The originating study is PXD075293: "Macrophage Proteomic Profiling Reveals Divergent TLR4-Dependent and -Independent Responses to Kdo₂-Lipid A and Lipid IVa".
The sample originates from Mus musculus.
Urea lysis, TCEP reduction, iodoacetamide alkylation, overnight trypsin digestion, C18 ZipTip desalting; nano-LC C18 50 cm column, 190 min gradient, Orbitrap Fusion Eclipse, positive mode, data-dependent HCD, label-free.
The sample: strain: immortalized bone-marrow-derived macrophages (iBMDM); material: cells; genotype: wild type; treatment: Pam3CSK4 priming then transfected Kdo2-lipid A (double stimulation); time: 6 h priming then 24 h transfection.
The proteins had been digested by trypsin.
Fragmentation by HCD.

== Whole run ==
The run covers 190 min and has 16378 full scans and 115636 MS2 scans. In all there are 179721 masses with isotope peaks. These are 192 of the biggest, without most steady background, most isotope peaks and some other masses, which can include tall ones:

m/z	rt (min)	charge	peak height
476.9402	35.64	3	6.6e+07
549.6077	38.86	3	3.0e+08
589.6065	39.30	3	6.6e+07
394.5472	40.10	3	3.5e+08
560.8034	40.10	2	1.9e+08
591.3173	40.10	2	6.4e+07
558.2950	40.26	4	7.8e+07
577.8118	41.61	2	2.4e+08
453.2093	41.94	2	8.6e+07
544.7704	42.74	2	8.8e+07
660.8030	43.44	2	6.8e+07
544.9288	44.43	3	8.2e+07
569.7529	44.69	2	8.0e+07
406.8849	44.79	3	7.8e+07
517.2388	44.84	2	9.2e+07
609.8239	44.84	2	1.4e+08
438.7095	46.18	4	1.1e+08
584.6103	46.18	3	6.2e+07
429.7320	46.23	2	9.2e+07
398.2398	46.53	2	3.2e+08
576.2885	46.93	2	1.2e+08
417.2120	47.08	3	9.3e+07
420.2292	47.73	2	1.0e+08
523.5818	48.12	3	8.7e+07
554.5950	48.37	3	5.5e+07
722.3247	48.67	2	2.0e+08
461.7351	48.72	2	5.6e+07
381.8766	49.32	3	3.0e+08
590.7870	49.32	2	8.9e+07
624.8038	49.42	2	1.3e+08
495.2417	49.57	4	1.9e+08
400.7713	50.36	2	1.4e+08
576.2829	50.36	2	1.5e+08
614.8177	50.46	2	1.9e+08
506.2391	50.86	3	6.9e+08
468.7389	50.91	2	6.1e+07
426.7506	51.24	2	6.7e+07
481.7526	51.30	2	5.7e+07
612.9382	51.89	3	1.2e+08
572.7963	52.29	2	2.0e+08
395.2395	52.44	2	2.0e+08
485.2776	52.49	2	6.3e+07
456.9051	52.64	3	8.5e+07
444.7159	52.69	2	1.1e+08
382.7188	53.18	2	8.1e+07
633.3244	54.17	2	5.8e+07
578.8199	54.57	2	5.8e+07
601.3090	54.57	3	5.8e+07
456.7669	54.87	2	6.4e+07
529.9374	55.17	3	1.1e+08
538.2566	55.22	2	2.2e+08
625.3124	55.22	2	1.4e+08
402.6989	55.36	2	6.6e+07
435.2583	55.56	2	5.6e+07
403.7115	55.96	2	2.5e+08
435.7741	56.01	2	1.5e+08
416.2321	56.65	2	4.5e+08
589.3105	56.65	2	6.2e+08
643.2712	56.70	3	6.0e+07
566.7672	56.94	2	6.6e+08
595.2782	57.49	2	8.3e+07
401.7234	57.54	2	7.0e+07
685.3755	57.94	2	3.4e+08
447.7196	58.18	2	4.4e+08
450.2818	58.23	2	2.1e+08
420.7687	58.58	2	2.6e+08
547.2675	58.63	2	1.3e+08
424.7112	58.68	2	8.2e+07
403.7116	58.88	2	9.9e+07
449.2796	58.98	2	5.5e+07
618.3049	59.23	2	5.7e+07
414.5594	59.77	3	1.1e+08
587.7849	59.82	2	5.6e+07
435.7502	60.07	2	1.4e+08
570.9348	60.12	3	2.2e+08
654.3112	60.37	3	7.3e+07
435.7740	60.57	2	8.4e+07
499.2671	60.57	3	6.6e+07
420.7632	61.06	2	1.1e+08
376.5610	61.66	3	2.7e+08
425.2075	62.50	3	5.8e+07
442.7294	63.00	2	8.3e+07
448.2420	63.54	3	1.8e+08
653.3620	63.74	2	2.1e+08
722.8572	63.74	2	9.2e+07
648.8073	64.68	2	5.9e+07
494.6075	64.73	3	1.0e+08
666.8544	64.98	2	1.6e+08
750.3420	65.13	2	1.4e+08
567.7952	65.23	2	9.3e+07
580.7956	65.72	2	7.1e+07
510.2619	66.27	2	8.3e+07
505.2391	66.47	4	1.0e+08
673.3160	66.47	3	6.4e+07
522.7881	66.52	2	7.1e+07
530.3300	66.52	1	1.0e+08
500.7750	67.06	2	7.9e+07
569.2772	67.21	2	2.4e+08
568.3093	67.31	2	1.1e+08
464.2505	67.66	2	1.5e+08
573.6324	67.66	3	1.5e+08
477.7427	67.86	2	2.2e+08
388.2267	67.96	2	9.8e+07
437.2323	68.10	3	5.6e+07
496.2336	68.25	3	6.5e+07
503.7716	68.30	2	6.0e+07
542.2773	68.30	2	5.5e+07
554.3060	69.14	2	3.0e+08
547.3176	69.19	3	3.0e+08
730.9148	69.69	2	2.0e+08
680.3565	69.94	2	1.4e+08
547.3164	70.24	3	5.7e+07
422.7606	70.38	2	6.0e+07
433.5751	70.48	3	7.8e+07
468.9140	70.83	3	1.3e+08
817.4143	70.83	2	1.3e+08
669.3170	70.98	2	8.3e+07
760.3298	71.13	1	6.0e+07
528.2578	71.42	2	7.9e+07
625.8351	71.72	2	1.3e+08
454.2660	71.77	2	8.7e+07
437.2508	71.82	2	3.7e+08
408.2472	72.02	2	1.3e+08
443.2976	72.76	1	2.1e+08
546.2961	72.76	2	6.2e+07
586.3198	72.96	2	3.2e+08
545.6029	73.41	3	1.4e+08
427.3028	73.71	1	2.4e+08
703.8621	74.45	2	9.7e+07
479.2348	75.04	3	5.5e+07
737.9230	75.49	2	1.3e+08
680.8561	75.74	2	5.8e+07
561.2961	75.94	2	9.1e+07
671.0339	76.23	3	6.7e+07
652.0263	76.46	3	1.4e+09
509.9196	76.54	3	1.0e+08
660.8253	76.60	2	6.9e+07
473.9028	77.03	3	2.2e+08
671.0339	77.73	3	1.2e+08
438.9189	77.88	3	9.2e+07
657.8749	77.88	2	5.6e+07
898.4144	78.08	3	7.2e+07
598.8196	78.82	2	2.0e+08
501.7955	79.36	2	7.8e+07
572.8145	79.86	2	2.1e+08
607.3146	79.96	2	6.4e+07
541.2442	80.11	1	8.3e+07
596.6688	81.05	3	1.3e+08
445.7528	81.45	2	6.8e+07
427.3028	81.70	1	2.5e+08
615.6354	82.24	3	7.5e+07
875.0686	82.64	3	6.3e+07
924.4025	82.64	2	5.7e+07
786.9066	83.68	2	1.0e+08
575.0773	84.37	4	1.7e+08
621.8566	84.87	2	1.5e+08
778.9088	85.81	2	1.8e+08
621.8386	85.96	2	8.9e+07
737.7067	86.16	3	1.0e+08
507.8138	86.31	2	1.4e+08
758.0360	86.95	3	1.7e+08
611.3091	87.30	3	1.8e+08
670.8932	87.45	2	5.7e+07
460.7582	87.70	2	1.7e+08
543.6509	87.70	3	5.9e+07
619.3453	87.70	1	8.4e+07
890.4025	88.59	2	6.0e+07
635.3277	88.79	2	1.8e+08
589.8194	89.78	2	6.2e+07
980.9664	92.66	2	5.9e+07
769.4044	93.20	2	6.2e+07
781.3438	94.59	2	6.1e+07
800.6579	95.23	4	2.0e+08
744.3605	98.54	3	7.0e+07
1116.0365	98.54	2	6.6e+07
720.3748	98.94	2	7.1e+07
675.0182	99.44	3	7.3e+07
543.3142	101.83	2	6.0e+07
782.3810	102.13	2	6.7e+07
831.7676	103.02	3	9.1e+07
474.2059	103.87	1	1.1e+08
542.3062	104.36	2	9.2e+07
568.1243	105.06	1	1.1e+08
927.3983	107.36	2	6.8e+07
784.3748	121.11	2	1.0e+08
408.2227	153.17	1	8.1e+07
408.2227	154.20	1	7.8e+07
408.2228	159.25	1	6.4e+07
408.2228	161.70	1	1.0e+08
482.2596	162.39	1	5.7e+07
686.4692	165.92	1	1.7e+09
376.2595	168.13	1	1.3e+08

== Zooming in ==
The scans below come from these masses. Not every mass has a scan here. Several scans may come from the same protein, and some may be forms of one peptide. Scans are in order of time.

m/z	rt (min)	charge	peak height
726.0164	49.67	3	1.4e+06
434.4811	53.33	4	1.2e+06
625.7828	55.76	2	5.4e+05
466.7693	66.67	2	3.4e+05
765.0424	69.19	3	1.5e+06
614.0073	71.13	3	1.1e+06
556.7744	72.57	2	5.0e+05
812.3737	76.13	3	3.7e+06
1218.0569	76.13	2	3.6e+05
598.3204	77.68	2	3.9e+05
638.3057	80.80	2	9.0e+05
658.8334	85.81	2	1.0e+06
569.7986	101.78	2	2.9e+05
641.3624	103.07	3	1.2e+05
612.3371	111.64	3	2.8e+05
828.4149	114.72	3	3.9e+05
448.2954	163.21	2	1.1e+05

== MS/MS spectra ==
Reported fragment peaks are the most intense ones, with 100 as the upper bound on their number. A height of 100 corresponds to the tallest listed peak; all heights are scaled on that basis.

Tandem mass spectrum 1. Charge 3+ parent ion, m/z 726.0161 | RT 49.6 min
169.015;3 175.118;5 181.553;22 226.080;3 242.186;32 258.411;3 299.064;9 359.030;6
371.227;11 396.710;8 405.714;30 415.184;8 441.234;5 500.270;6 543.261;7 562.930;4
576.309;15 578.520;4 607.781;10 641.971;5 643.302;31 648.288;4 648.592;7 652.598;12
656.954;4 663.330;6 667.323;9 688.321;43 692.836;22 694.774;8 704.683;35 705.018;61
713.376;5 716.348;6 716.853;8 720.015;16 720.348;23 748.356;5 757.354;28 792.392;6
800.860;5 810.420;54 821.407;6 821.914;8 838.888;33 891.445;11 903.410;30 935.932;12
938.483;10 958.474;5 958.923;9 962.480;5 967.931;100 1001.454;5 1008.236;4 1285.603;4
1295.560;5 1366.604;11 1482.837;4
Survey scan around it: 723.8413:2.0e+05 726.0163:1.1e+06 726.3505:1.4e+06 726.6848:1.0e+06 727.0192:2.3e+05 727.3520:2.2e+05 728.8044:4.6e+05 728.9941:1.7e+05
Peaks accounted for: y1 = 175.118 | y6 = 576.309 | y7 = 713.376 | y8 = 810.420 | y8^2 = 405.714 | y9^2 = 441.234 | y10 = 938.483 | y11^2 = 543.261 | y12^2 = 607.781 | y13 = 1285.603 | y13^2 = 643.302 | y14^2 = 692.836 | y15^2 = 757.354 | y16^2 = 838.888 | y17^2 = 903.410 | y18^2 = 967.931 | y19^3 = 688.321 | b2 = 242.186 | b3 = 371.227 | b4 = 500.270 | b5 = 663.330 | b7 = 891.445 | b8 = 962.480 | b11^2 = 648.288 | b12 = 1366.604 | b14^2 = 800.860 | b19^2 = 1001.454 | y8-H2O^2 = 396.710 | y15-H2O^2 = 748.356 | y18-CH4SO^2 = 935.932 | y18-H2O^2 = 958.923 | precursor-CH4SO^3 = 704.683 | precursor-H2O^3 = 720.015 | precursor-NH3^3 = 720.348 | precursor-CH4SO^3 M+1 = 705.018
Call: IKEEYEVAEM(ox)GAPHGSASVR (confident, 99%)
From: Interferon-induced transmembrane protein 3 (Ifitm3, Q9CQW9)

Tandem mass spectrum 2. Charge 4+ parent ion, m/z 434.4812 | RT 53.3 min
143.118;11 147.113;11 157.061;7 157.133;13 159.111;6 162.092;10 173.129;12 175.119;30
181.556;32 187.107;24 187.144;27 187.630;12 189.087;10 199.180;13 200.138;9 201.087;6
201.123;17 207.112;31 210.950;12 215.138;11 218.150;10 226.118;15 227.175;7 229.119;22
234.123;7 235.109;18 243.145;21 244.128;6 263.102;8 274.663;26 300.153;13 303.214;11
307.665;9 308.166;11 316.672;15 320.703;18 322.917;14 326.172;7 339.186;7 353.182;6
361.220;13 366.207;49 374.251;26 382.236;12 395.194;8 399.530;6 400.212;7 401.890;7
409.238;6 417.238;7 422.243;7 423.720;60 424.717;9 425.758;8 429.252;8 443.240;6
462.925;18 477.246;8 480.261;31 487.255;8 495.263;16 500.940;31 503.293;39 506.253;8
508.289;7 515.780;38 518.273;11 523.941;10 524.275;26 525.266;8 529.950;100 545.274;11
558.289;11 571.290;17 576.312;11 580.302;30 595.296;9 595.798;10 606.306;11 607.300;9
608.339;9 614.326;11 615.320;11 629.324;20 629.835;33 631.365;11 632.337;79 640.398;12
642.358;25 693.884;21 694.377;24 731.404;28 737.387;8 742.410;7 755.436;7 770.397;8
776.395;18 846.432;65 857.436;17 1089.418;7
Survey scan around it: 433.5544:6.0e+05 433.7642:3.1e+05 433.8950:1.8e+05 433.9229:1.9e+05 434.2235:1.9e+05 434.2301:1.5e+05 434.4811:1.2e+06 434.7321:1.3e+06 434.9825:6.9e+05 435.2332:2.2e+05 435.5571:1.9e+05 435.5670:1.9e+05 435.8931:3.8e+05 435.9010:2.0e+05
Peaks accounted for: y1 = 175.119 | y2 = 303.214 | y3 = 374.251 | y3^2 = 187.630 | y4 = 503.293 | y5 = 632.337 | y5^2 = 316.672 | y6 = 731.404 | y6^2 = 366.207 | y7 = 846.432 | y7^2 = 423.720 | y8^2 = 480.261 | y9^2 = 515.780 | y10^2 = 580.302 | y11^2 = 629.835 | y12^2 = 693.884 | y12^3 = 462.925 | y13^3 = 500.940 | y14^3 = 529.950 | b2 = 235.109 | b4 = 477.246 | b5 = 576.312 | b6^2 = 353.182 | b7 = 776.395 | y4-H2O^2 = 243.145 | y5-H2O = 614.326 | y5-H2O^2 = 307.665 | a2 = 207.112 | internal-AK = 200.138 | internal-EA = 201.087 | internal-VE-CO = 201.123 | internal-VE = 229.119 | internal-VEA = 300.153
Call: FSNKVEAIDVEEAKR (confident, 99%)
From: DNA replication licensing factor MCM4 (Mcm4, P49717)

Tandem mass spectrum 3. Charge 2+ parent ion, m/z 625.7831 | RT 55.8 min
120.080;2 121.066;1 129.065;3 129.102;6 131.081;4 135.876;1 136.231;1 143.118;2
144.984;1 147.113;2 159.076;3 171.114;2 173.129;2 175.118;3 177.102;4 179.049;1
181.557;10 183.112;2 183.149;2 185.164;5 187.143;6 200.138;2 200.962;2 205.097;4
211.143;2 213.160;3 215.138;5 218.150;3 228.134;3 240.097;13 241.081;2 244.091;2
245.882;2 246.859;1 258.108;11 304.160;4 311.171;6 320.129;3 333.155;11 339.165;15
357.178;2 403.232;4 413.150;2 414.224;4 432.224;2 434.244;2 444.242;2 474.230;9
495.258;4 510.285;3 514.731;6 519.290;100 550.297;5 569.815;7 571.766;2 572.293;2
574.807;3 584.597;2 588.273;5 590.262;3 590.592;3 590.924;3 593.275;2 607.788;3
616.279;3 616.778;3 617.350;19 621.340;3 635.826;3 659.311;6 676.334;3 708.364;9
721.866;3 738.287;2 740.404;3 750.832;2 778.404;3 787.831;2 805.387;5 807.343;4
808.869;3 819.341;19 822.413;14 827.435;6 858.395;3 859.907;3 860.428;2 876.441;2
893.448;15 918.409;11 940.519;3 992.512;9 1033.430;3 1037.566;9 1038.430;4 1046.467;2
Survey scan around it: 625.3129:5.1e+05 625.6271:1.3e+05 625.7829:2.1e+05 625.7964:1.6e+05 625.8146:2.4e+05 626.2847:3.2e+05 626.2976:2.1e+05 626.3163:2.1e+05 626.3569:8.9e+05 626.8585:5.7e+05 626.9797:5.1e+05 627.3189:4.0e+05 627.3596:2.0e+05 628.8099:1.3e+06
Peaks accounted for: y1 = 175.118 | y4 = 474.230 | y5 = 588.273 | y6 = 659.311 | y7 = 819.341 | y8 = 918.409 | y9 = 1046.467 | b2 = 205.097 | b3 = 333.155 | b4 = 432.224 | y9-H2O^2 = 514.731 | a2 = 177.102 | precursor-H2O^2 = 616.778 | imm(F) = 120.080
Call: GFQVC(cam)ANPSDR (confident, 99%)
From: C-C motif chemokine 9 (Ccl9, P51670)

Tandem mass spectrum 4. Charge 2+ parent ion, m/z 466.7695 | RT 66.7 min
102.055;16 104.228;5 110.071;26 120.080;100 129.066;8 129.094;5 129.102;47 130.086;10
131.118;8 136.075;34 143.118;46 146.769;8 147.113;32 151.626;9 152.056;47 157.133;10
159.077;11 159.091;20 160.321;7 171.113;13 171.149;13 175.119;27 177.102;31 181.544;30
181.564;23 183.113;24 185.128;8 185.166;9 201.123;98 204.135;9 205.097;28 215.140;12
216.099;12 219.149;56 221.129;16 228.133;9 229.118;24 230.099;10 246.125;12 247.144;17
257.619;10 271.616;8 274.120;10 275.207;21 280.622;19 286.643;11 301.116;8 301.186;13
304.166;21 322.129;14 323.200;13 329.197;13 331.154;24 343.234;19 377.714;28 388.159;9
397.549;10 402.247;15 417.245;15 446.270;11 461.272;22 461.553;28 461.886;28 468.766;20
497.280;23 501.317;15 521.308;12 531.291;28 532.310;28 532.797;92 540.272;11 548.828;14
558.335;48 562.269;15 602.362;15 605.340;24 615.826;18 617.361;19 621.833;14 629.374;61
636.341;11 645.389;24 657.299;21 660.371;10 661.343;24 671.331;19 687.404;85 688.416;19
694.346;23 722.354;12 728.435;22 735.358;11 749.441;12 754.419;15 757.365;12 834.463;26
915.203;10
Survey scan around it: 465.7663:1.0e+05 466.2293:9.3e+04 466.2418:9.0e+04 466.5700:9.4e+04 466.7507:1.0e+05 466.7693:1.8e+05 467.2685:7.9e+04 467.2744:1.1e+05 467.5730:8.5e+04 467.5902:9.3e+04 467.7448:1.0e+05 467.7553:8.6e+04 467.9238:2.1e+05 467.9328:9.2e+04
Peaks accounted for: y1 = 175.119 | y3 = 402.247 | y4 = 501.317 | y5 = 558.335 | y6 = 629.374 | y7 = 728.435 | b2 = 205.097 | b3 = 304.166 | b6 = 531.291 | a2 = 177.102 | imm(F) = 120.080
Call: GFVAGVINR (confident, 99%)
From: V-type proton ATPase 116 kDa subunit a 1 (Atp6v0a1, Q9Z1G4)

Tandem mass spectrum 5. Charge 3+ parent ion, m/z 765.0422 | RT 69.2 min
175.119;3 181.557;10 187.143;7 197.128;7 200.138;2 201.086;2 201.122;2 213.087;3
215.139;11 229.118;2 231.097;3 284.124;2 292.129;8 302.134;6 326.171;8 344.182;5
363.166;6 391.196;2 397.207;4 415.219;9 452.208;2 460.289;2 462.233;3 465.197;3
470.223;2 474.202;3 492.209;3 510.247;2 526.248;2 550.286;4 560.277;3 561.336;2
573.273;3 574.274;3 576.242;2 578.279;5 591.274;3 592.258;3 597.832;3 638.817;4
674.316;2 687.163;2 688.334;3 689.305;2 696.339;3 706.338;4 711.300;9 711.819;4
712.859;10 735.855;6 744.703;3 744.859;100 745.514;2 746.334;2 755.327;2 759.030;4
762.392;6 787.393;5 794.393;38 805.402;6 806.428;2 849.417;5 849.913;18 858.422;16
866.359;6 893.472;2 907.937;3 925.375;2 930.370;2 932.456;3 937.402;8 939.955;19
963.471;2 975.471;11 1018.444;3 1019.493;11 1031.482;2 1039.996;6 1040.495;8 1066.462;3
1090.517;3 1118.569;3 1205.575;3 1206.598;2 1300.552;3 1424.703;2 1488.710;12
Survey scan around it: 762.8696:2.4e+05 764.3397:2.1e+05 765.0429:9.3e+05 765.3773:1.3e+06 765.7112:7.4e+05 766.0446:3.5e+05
Peaks accounted for: y1 = 175.119 | y4 = 460.289 | y5 = 561.336 | y8 = 932.456 | y9 = 1019.493 | y9^2 = 510.247 | y10 = 1118.569 | y12^2 = 638.817 | y13^2 = 696.339 | y14 = 1488.710 | y14^2 = 744.859 | y15^2 = 794.393 | y16^2 = 858.422 | y17^2 = 939.955 | y18^2 = 975.471 | y19^2 = 1039.996 | y20^2 = 1090.517 | b2 = 215.139 | b3 = 344.182 | b4 = 415.219 | b5 = 578.279 | b6 = 706.338 | b7 = 805.402 | y14-CH4SO = 1424.703 | y14-CH4SO^2 = 712.859 | y14-H2O^2 = 735.855 | y15-CH4SO^2 = 762.392 | y16-H2O^2 = 849.417 | y16-NH3^2 = 849.913 | y19-NH3^2 = 1031.482 | b2-H2O = 197.128 | b3-H2O = 326.171 | b4-H2O = 397.207 | b5-H2O = 560.277 | b6-H2O = 688.334 | b6-NH3 = 689.305 | b7-H2O = 787.393 | a2 = 187.143 | a5 = 550.286 | precursor-H2O^3 = 759.030 | internal-EA = 201.086 | internal-PD = 213.087 | internal-TE = 231.097 | internal-PDA = 284.124 | internal-YQ = 292.129 | internal-TEA = 302.134 | internal-AYQ = 363.166 | internal-YQV = 391.196 | internal-AYQV = 462.233 | internal-TEAY = 465.197 | internal-PDASV = 470.223 | internal-EAYQ = 492.209 | y19^2 M+1 = 1040.495
Call: LTEAYQVPDASVSSM(ox)HTALTR (confident, 99%)
From: Acid sphingomyelinase-like phosphodiesterase 3b (Smpdl3b, P58242)

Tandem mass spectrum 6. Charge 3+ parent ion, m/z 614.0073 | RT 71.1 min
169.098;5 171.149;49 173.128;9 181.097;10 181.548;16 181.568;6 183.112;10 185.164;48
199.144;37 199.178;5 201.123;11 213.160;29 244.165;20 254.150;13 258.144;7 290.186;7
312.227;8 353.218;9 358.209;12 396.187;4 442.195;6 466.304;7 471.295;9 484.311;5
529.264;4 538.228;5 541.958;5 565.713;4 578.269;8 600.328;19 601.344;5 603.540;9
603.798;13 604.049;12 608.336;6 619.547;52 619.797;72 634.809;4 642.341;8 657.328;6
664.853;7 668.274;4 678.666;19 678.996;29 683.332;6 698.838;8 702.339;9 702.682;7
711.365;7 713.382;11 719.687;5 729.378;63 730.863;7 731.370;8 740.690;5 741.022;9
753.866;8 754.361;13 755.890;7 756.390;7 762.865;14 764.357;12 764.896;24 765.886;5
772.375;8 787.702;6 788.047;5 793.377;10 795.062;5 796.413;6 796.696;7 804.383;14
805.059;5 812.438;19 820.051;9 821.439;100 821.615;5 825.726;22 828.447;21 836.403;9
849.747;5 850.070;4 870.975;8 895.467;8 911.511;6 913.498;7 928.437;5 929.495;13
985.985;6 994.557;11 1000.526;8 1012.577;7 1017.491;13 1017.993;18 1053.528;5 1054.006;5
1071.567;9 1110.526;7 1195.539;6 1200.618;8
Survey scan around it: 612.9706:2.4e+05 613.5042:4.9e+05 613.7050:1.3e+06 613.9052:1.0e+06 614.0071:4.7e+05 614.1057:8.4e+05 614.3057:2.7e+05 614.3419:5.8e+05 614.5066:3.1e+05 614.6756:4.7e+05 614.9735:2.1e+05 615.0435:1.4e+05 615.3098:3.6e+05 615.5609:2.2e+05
Peaks accounted for: y2 = 244.165 | y3 = 358.209 | y4 = 471.295 | y5 = 600.328 | y6 = 729.378 | y7 = 828.447 | y8 = 929.495 | y9 = 1000.526 | y10 = 1071.567 | y11 = 1200.618 | y12^2 = 664.853 | y14^2 = 764.896 | y15^2 = 821.439 | y16^2 = 870.975 | b2 = 199.144 | b3 = 312.227 | b9 = 911.511 | b10 = 1012.577 | y6-H2O = 711.365 | y14-H2O^2 = 755.890 | y14-NH3^2 = 756.390 | y15-H2O^2 = 812.438 | b10-H2O = 994.557 | a2 = 171.149 | precursor-NH3^3 = 608.336
Call: VVIAEKEAATVEELNPK (confident, 99%)
From: Nucleosome assembly protein 1-like 4 (Nap1l4, Q78ZA7)

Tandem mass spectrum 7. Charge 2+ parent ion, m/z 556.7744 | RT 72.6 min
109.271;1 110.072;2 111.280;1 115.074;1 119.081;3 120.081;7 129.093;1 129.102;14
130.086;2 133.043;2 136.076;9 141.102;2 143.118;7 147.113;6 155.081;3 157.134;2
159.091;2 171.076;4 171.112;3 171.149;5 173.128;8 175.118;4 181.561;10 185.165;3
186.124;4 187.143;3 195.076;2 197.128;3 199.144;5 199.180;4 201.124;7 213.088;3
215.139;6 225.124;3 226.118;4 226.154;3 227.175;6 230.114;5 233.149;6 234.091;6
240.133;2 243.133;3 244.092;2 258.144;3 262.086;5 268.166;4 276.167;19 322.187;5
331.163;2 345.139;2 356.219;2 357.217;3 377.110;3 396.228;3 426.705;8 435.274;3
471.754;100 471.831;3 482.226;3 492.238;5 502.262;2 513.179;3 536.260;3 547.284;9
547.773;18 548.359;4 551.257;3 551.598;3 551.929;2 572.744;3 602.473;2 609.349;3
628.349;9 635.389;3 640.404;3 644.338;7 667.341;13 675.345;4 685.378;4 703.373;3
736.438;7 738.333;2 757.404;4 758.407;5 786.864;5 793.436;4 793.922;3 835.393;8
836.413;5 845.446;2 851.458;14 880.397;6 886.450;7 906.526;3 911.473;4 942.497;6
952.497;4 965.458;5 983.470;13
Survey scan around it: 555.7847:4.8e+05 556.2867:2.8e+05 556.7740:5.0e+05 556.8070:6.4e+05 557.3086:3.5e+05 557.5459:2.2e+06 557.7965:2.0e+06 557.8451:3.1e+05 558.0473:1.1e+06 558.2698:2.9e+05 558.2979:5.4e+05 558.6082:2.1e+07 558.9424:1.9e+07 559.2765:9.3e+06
Peaks accounted for: y1 = 175.118 | y2 = 322.187 | y3 = 435.274 | y4 = 548.359 | y5 = 635.389 | y6 = 736.438 | y7 = 851.458 | y8 = 952.497 | b2 = 262.086 | b3 = 377.110 | a1 = 133.043 | a2 = 234.091 | precursor-H2O^2 = 547.773 | imm(F) = 120.081
Call: C(cam)TDTSIIFR (confident, 98%)
From: Xaa-Pro dipeptidase (Pepd, Q11136)

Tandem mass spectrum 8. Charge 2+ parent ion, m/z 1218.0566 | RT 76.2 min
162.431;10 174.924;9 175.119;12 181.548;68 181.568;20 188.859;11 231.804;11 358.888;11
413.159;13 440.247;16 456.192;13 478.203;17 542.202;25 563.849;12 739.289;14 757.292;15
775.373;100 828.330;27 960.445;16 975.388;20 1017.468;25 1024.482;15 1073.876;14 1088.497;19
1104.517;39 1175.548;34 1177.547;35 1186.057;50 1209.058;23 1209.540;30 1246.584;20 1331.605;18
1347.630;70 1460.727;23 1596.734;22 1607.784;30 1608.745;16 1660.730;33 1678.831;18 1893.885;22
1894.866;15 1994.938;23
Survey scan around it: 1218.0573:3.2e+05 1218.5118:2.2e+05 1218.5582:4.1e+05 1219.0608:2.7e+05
Peaks accounted for: y1 = 175.119 | y6 = 775.373 | y8 = 960.445 | y9 = 1017.468 | y10 = 1104.517 | y11 = 1175.548 | y12 = 1246.584 | y13 = 1347.630 | y14 = 1460.727 | y15 = 1607.784 | y16 = 1678.831 | y18 = 1893.885 | y19 = 1994.938 | b4 = 542.202 | b6 = 757.292 | b7 = 828.330 | b8 = 975.388 | b9 = 1088.497 | b12 = 1331.605 | b16 = 1660.730 | b4-CH4SO = 478.203 | b6-H2O = 739.289 | b9-CH4SO = 1024.482 | b16-CH4SO = 1596.734 | a3 = 413.159 | precursor-CH4SO^2 = 1186.057 | precursor-H2O^2 = 1209.058 | precursor-NH3^2 = 1209.540
Call: (ac)-M(ox)NHTSQAFITAASGGQPPNYER (confident, 99%)
From: Interferon-induced transmembrane protein 3 (Ifitm3, Q9CQW9)

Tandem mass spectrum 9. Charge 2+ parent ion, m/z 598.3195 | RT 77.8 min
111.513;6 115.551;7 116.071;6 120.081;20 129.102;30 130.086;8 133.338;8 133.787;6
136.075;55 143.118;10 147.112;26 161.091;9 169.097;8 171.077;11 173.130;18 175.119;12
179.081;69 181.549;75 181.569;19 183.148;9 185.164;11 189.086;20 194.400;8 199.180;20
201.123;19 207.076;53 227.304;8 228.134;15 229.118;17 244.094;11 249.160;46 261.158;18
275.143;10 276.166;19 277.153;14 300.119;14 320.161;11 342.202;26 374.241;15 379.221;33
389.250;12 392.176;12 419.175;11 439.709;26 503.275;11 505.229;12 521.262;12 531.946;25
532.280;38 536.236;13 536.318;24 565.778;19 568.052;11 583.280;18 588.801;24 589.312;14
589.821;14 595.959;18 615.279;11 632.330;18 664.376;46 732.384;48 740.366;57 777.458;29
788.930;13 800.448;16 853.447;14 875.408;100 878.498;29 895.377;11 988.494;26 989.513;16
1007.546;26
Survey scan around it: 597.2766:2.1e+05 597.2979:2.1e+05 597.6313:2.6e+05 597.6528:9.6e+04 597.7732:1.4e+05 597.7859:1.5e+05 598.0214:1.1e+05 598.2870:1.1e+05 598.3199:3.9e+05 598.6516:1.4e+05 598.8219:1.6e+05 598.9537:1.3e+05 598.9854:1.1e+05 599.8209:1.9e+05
Peaks accounted for: y1 = 175.119 | y2 = 276.166 | y3 = 389.250 | y4 = 536.318 | y5 = 664.376 | y6 = 777.458 | y7 = 878.498 | y8 = 1007.546 | b2 = 189.086 | b4 = 419.175 | b2-H2O = 171.077 | b3-H2O = 300.119 | a2 = 161.091 | precursor-H2O^2 = 589.312 | imm(F) = 120.081
Call: TSETIQFLTR (confident, 99%)
From: EEF1A lysine methyltransferase 1 (Eef1akmt1, Q9CY45)

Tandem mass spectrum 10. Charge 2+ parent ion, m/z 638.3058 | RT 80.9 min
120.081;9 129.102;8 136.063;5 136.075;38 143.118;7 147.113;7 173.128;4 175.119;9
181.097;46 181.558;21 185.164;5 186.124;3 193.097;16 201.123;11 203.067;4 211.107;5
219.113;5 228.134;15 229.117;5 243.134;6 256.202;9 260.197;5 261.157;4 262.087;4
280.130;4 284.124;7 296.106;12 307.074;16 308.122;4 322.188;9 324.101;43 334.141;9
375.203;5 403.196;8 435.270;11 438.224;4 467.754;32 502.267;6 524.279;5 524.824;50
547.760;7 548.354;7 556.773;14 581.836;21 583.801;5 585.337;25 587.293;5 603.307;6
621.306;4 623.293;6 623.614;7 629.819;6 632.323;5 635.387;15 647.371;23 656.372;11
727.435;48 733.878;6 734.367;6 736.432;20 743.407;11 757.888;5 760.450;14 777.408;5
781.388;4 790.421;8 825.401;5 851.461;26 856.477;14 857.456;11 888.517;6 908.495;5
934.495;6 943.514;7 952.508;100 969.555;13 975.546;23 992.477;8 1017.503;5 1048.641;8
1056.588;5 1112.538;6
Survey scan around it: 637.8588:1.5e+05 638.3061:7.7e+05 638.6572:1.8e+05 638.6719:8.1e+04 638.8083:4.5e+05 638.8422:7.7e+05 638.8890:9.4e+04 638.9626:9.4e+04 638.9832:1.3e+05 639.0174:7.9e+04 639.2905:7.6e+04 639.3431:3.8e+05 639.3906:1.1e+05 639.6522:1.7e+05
Relative to scan 7, the neutral mass is about 163.06 Da heavier. Recurring here: scan 7's y1, y2, y3, y4, y5, y6, y7 and y8.
Peaks accounted for: y1 = 175.119 | y2 = 322.188 | y3 = 435.270 | y4 = 548.354 | y5 = 635.387 | y6 = 736.432 | y7 = 851.461 | y8 = 952.508 | y9 = 1112.538 | y9^2 = 556.773 | b2 = 324.101 | y8-H2O = 934.495 | y8-H2O^2 = 467.754 | a2 = 296.106 | imm(F) = 120.081 | imm(Y) = 136.075
Call: YC(cam)TDTSIIFR (confident, 99%)
From: Xaa-Pro dipeptidase (Pepd, Q11136)

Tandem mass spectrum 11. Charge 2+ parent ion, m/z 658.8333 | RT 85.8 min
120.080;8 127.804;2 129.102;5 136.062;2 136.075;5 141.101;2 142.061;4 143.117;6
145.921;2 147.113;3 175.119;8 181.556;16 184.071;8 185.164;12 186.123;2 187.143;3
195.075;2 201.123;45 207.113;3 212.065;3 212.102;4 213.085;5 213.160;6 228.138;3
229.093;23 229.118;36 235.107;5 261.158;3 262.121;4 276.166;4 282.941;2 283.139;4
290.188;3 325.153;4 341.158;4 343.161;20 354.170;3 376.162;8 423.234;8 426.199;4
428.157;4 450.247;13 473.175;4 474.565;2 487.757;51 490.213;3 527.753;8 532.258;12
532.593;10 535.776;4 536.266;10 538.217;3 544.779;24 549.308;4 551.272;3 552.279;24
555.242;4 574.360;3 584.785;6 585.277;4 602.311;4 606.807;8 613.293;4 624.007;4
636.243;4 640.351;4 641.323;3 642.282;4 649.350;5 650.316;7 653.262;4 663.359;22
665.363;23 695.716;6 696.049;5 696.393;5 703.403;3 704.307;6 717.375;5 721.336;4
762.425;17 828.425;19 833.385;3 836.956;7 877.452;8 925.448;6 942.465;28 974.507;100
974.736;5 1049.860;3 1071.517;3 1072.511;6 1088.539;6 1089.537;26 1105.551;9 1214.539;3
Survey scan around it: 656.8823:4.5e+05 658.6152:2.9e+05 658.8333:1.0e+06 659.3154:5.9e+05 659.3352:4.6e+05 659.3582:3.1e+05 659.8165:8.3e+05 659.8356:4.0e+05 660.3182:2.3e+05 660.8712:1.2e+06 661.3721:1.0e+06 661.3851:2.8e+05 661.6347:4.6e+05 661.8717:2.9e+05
Peaks accounted for: y1 = 175.119 | y3 = 450.247 | y4 = 549.308 | y5 = 663.359 | y6 = 762.425 | y7 = 877.452 | y8 = 974.507 | y8^2 = 487.757 | y9 = 1088.539 | y9^2 = 544.779 | b2 = 229.118 | b3 = 343.161 | b5 = 555.242 | y9-NH3 = 1071.517 | y9-H2O^2 = 535.776 | y9-NH3^2 = 536.266 | b3-H2O = 325.153 | b5-NH3 = 538.217 | a2 = 201.123 | precursor-NH3^2 = 650.316 | internal-NP = 212.102 | internal-PD = 213.085 | internal-NPDV = 426.199 | imm(F) = 120.080
Call: DLNPDVNVFQR (confident, 99%)
From: V-type proton ATPase 116 kDa subunit a 1 (Atp6v0a1, Q9Z1G4)

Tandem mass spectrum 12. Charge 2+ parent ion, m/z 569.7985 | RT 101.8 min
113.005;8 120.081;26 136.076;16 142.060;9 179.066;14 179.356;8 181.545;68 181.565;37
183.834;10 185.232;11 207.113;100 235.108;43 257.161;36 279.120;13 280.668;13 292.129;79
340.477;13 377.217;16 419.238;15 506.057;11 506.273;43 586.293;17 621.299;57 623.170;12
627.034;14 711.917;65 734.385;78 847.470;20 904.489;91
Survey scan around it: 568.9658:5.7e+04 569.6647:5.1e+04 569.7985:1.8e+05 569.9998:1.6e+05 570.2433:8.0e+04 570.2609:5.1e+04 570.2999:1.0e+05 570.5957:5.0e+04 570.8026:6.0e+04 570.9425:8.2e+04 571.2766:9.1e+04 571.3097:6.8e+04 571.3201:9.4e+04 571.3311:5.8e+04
Peaks accounted for: y3 = 419.238 | y4 = 506.273 | y5 = 621.299 | y6 = 734.385 | y7 = 847.470 | y8 = 904.489 | b2 = 235.108 | b3 = 292.129 | a2 = 207.113 | imm(F) = 120.081
Call: SFGLLDSPFR (confident, 99%)
From: Structural maintenance of chromosomes flexible hinge domain-containing protein 1 (Smchd1, Q6P5D8)

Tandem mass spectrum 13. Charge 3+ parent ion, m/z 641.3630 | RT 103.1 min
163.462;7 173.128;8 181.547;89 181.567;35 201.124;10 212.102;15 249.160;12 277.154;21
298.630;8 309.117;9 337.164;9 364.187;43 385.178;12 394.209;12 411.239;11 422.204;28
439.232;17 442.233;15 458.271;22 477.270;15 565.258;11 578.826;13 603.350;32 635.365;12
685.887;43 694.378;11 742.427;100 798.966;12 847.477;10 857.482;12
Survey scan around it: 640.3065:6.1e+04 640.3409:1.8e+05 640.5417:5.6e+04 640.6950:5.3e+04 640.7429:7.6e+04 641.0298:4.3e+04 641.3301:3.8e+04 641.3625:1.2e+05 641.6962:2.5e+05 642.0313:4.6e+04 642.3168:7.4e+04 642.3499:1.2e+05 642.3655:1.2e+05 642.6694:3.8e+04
Peaks accounted for: y4 = 458.271 | y7 = 857.482 | y10^2 = 578.826 | y11^2 = 635.365 | y12^2 = 685.887 | y13^2 = 742.427 | y14^2 = 798.966 | y16^3 = 603.350 | b3 = 212.102 | b5 = 439.232 | y8-NH3^2 = 477.270 | y15-NH3^2 = 847.477 | b4-NH3 = 309.117 | b5-NH3 = 422.204
Call: GGPNIITLADIVK(cam)DPVSR (doubtful, 25%); else GGPNIITLADIVKD(cam)PVSR (doubtful, 10%)
These differ only in where the modification sits.
From: Casein kinase II subunit alpha (Csnk2a1, Q60737), if the peptide is right

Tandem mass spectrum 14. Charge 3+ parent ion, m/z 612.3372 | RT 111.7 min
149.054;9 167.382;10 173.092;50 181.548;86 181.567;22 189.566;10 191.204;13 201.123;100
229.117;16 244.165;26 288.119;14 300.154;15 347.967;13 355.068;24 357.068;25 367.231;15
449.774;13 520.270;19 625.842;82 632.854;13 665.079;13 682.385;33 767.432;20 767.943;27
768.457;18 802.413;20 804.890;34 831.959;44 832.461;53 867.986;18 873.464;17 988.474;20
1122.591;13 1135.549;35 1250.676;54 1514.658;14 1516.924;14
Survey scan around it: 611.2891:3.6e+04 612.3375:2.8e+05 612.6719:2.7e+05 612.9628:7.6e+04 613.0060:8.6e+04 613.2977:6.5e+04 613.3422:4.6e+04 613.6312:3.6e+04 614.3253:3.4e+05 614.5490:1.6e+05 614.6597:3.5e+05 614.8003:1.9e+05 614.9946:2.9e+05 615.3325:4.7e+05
Peaks accounted for: y11 = 1250.676 | y11^2 = 625.842 | y14^2 = 767.432 | y15^2 = 831.959 | b2 = 173.092 | internal-EGL = 300.154 | y15^2 M+1 = 832.461
Call: TAEGLLPFAEAEAFLKK (fairly confident, 90%)
From: MAP7 domain-containing protein 1 (Map7d1, A2AJI0)

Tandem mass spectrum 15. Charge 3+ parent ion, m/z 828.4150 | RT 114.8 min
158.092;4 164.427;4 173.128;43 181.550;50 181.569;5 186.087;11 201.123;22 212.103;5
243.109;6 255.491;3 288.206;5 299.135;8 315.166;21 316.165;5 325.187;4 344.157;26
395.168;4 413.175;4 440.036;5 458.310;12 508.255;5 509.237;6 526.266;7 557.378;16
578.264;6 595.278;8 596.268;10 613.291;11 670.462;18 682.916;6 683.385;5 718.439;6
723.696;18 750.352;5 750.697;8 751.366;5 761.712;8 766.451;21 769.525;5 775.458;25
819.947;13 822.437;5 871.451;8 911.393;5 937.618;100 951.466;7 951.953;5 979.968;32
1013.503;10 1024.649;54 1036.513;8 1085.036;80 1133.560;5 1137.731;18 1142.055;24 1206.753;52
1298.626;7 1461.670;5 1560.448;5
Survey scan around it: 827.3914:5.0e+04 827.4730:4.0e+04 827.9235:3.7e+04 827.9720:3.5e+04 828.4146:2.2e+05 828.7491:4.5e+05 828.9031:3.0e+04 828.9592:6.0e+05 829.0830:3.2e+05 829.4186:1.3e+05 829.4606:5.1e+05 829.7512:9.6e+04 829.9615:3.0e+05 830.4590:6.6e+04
Peaks accounted for: y5 = 683.385 | y8 = 1013.503 | y11 = 1298.626 | y12 = 1461.670 | y16^2 = 951.466 | y17^2 = 979.968 | y18^2 = 1036.513 | y19^2 = 1085.036 | y19^3 = 723.696 | y20^2 = 1142.055 | y20^3 = 761.712 | b2 = 201.123 | b3 = 315.166 | y20-NH3^2 = 1133.560 | b12-NH3^2 = 613.291 | a2 = 173.128 | internal-INP = 325.187
Call: SINPLGGFVHYGEVTNDFIM(diox)LK (tentative, 40%)
From: Large ribosomal subunit protein uL3 (Rpl3, P27659), if the peptide is right

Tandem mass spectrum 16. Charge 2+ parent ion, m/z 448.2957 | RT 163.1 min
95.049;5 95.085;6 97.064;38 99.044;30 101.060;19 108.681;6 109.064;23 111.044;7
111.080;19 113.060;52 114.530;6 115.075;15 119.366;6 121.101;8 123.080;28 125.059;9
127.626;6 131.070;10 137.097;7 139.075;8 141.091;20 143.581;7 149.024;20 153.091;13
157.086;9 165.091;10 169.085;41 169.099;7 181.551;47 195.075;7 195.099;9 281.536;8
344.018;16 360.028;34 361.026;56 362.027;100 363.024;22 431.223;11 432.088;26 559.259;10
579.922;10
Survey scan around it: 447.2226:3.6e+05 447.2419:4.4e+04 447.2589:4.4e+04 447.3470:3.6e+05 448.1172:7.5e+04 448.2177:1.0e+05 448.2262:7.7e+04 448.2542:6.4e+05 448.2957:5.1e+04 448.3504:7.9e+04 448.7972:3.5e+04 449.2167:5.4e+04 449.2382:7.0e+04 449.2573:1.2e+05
Peaks accounted for: no assignments
Call: no peptide assigned

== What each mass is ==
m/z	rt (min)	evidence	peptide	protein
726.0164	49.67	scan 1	IKEEYEVAEM(ox)GAPHGSASVR	Ifitm3
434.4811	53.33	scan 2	FSNKVEAIDVEEAKR	Mcm4
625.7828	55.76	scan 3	GFQVC(cam)ANPSDR	Ccl9
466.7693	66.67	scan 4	GFVAGVINR	Atp6v0a1
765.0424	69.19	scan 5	LTEAYQVPDASVSSM(ox)HTALTR	Smpdl3b
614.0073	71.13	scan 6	VVIAEKEAATVEELNPK	Nap1l4
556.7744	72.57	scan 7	C(cam)TDTSIIFR	Pepd
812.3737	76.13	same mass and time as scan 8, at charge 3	(ac)-M(ox)NHTSQAFITAASGGQPPNYER	Ifitm3
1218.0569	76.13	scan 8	(ac)-M(ox)NHTSQAFITAASGGQPPNYER	Ifitm3
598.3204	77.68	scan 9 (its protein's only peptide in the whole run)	TSETIQFLTR	Eef1akmt1 (rests on one peptide)
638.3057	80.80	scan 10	YC(cam)TDTSIIFR	Pepd
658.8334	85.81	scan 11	DLNPDVNVFQR	Atp6v0a1
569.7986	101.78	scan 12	SFGLLDSPFR	Smchd1
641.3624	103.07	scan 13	GGPNIITLADIVK(cam)DPVSR (only a guess)	Csnk2a1, if the peptide is right
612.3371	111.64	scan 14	TAEGLLPFAEAEAFLKK	Map7d1
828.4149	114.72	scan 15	SINPLGGFVHYGEVTNDFIM(diox)LK (only a guess)	Rpl3, if the peptide is right
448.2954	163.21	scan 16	unknown	-

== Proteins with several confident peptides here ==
- Scans 1 and 8: 2 peptides of Interferon-induced transmembrane protein 3 (Ifitm3, Q9CQW9). These scans cover residues 1-42 of its 137 residues.
- Scans 4 and 11: 2 peptides of V-type proton ATPase 116 kDa subunit a 1 (Atp6v0a1, Q9Z1G4). These scans cover residues 39-49 and 176-184 of its 839 residues.
- Scans 7 and 10: 2 peptides of Xaa-Pro dipeptidase (Pepd, Q11136). These scans cover residues 57-66 of its 493 residues.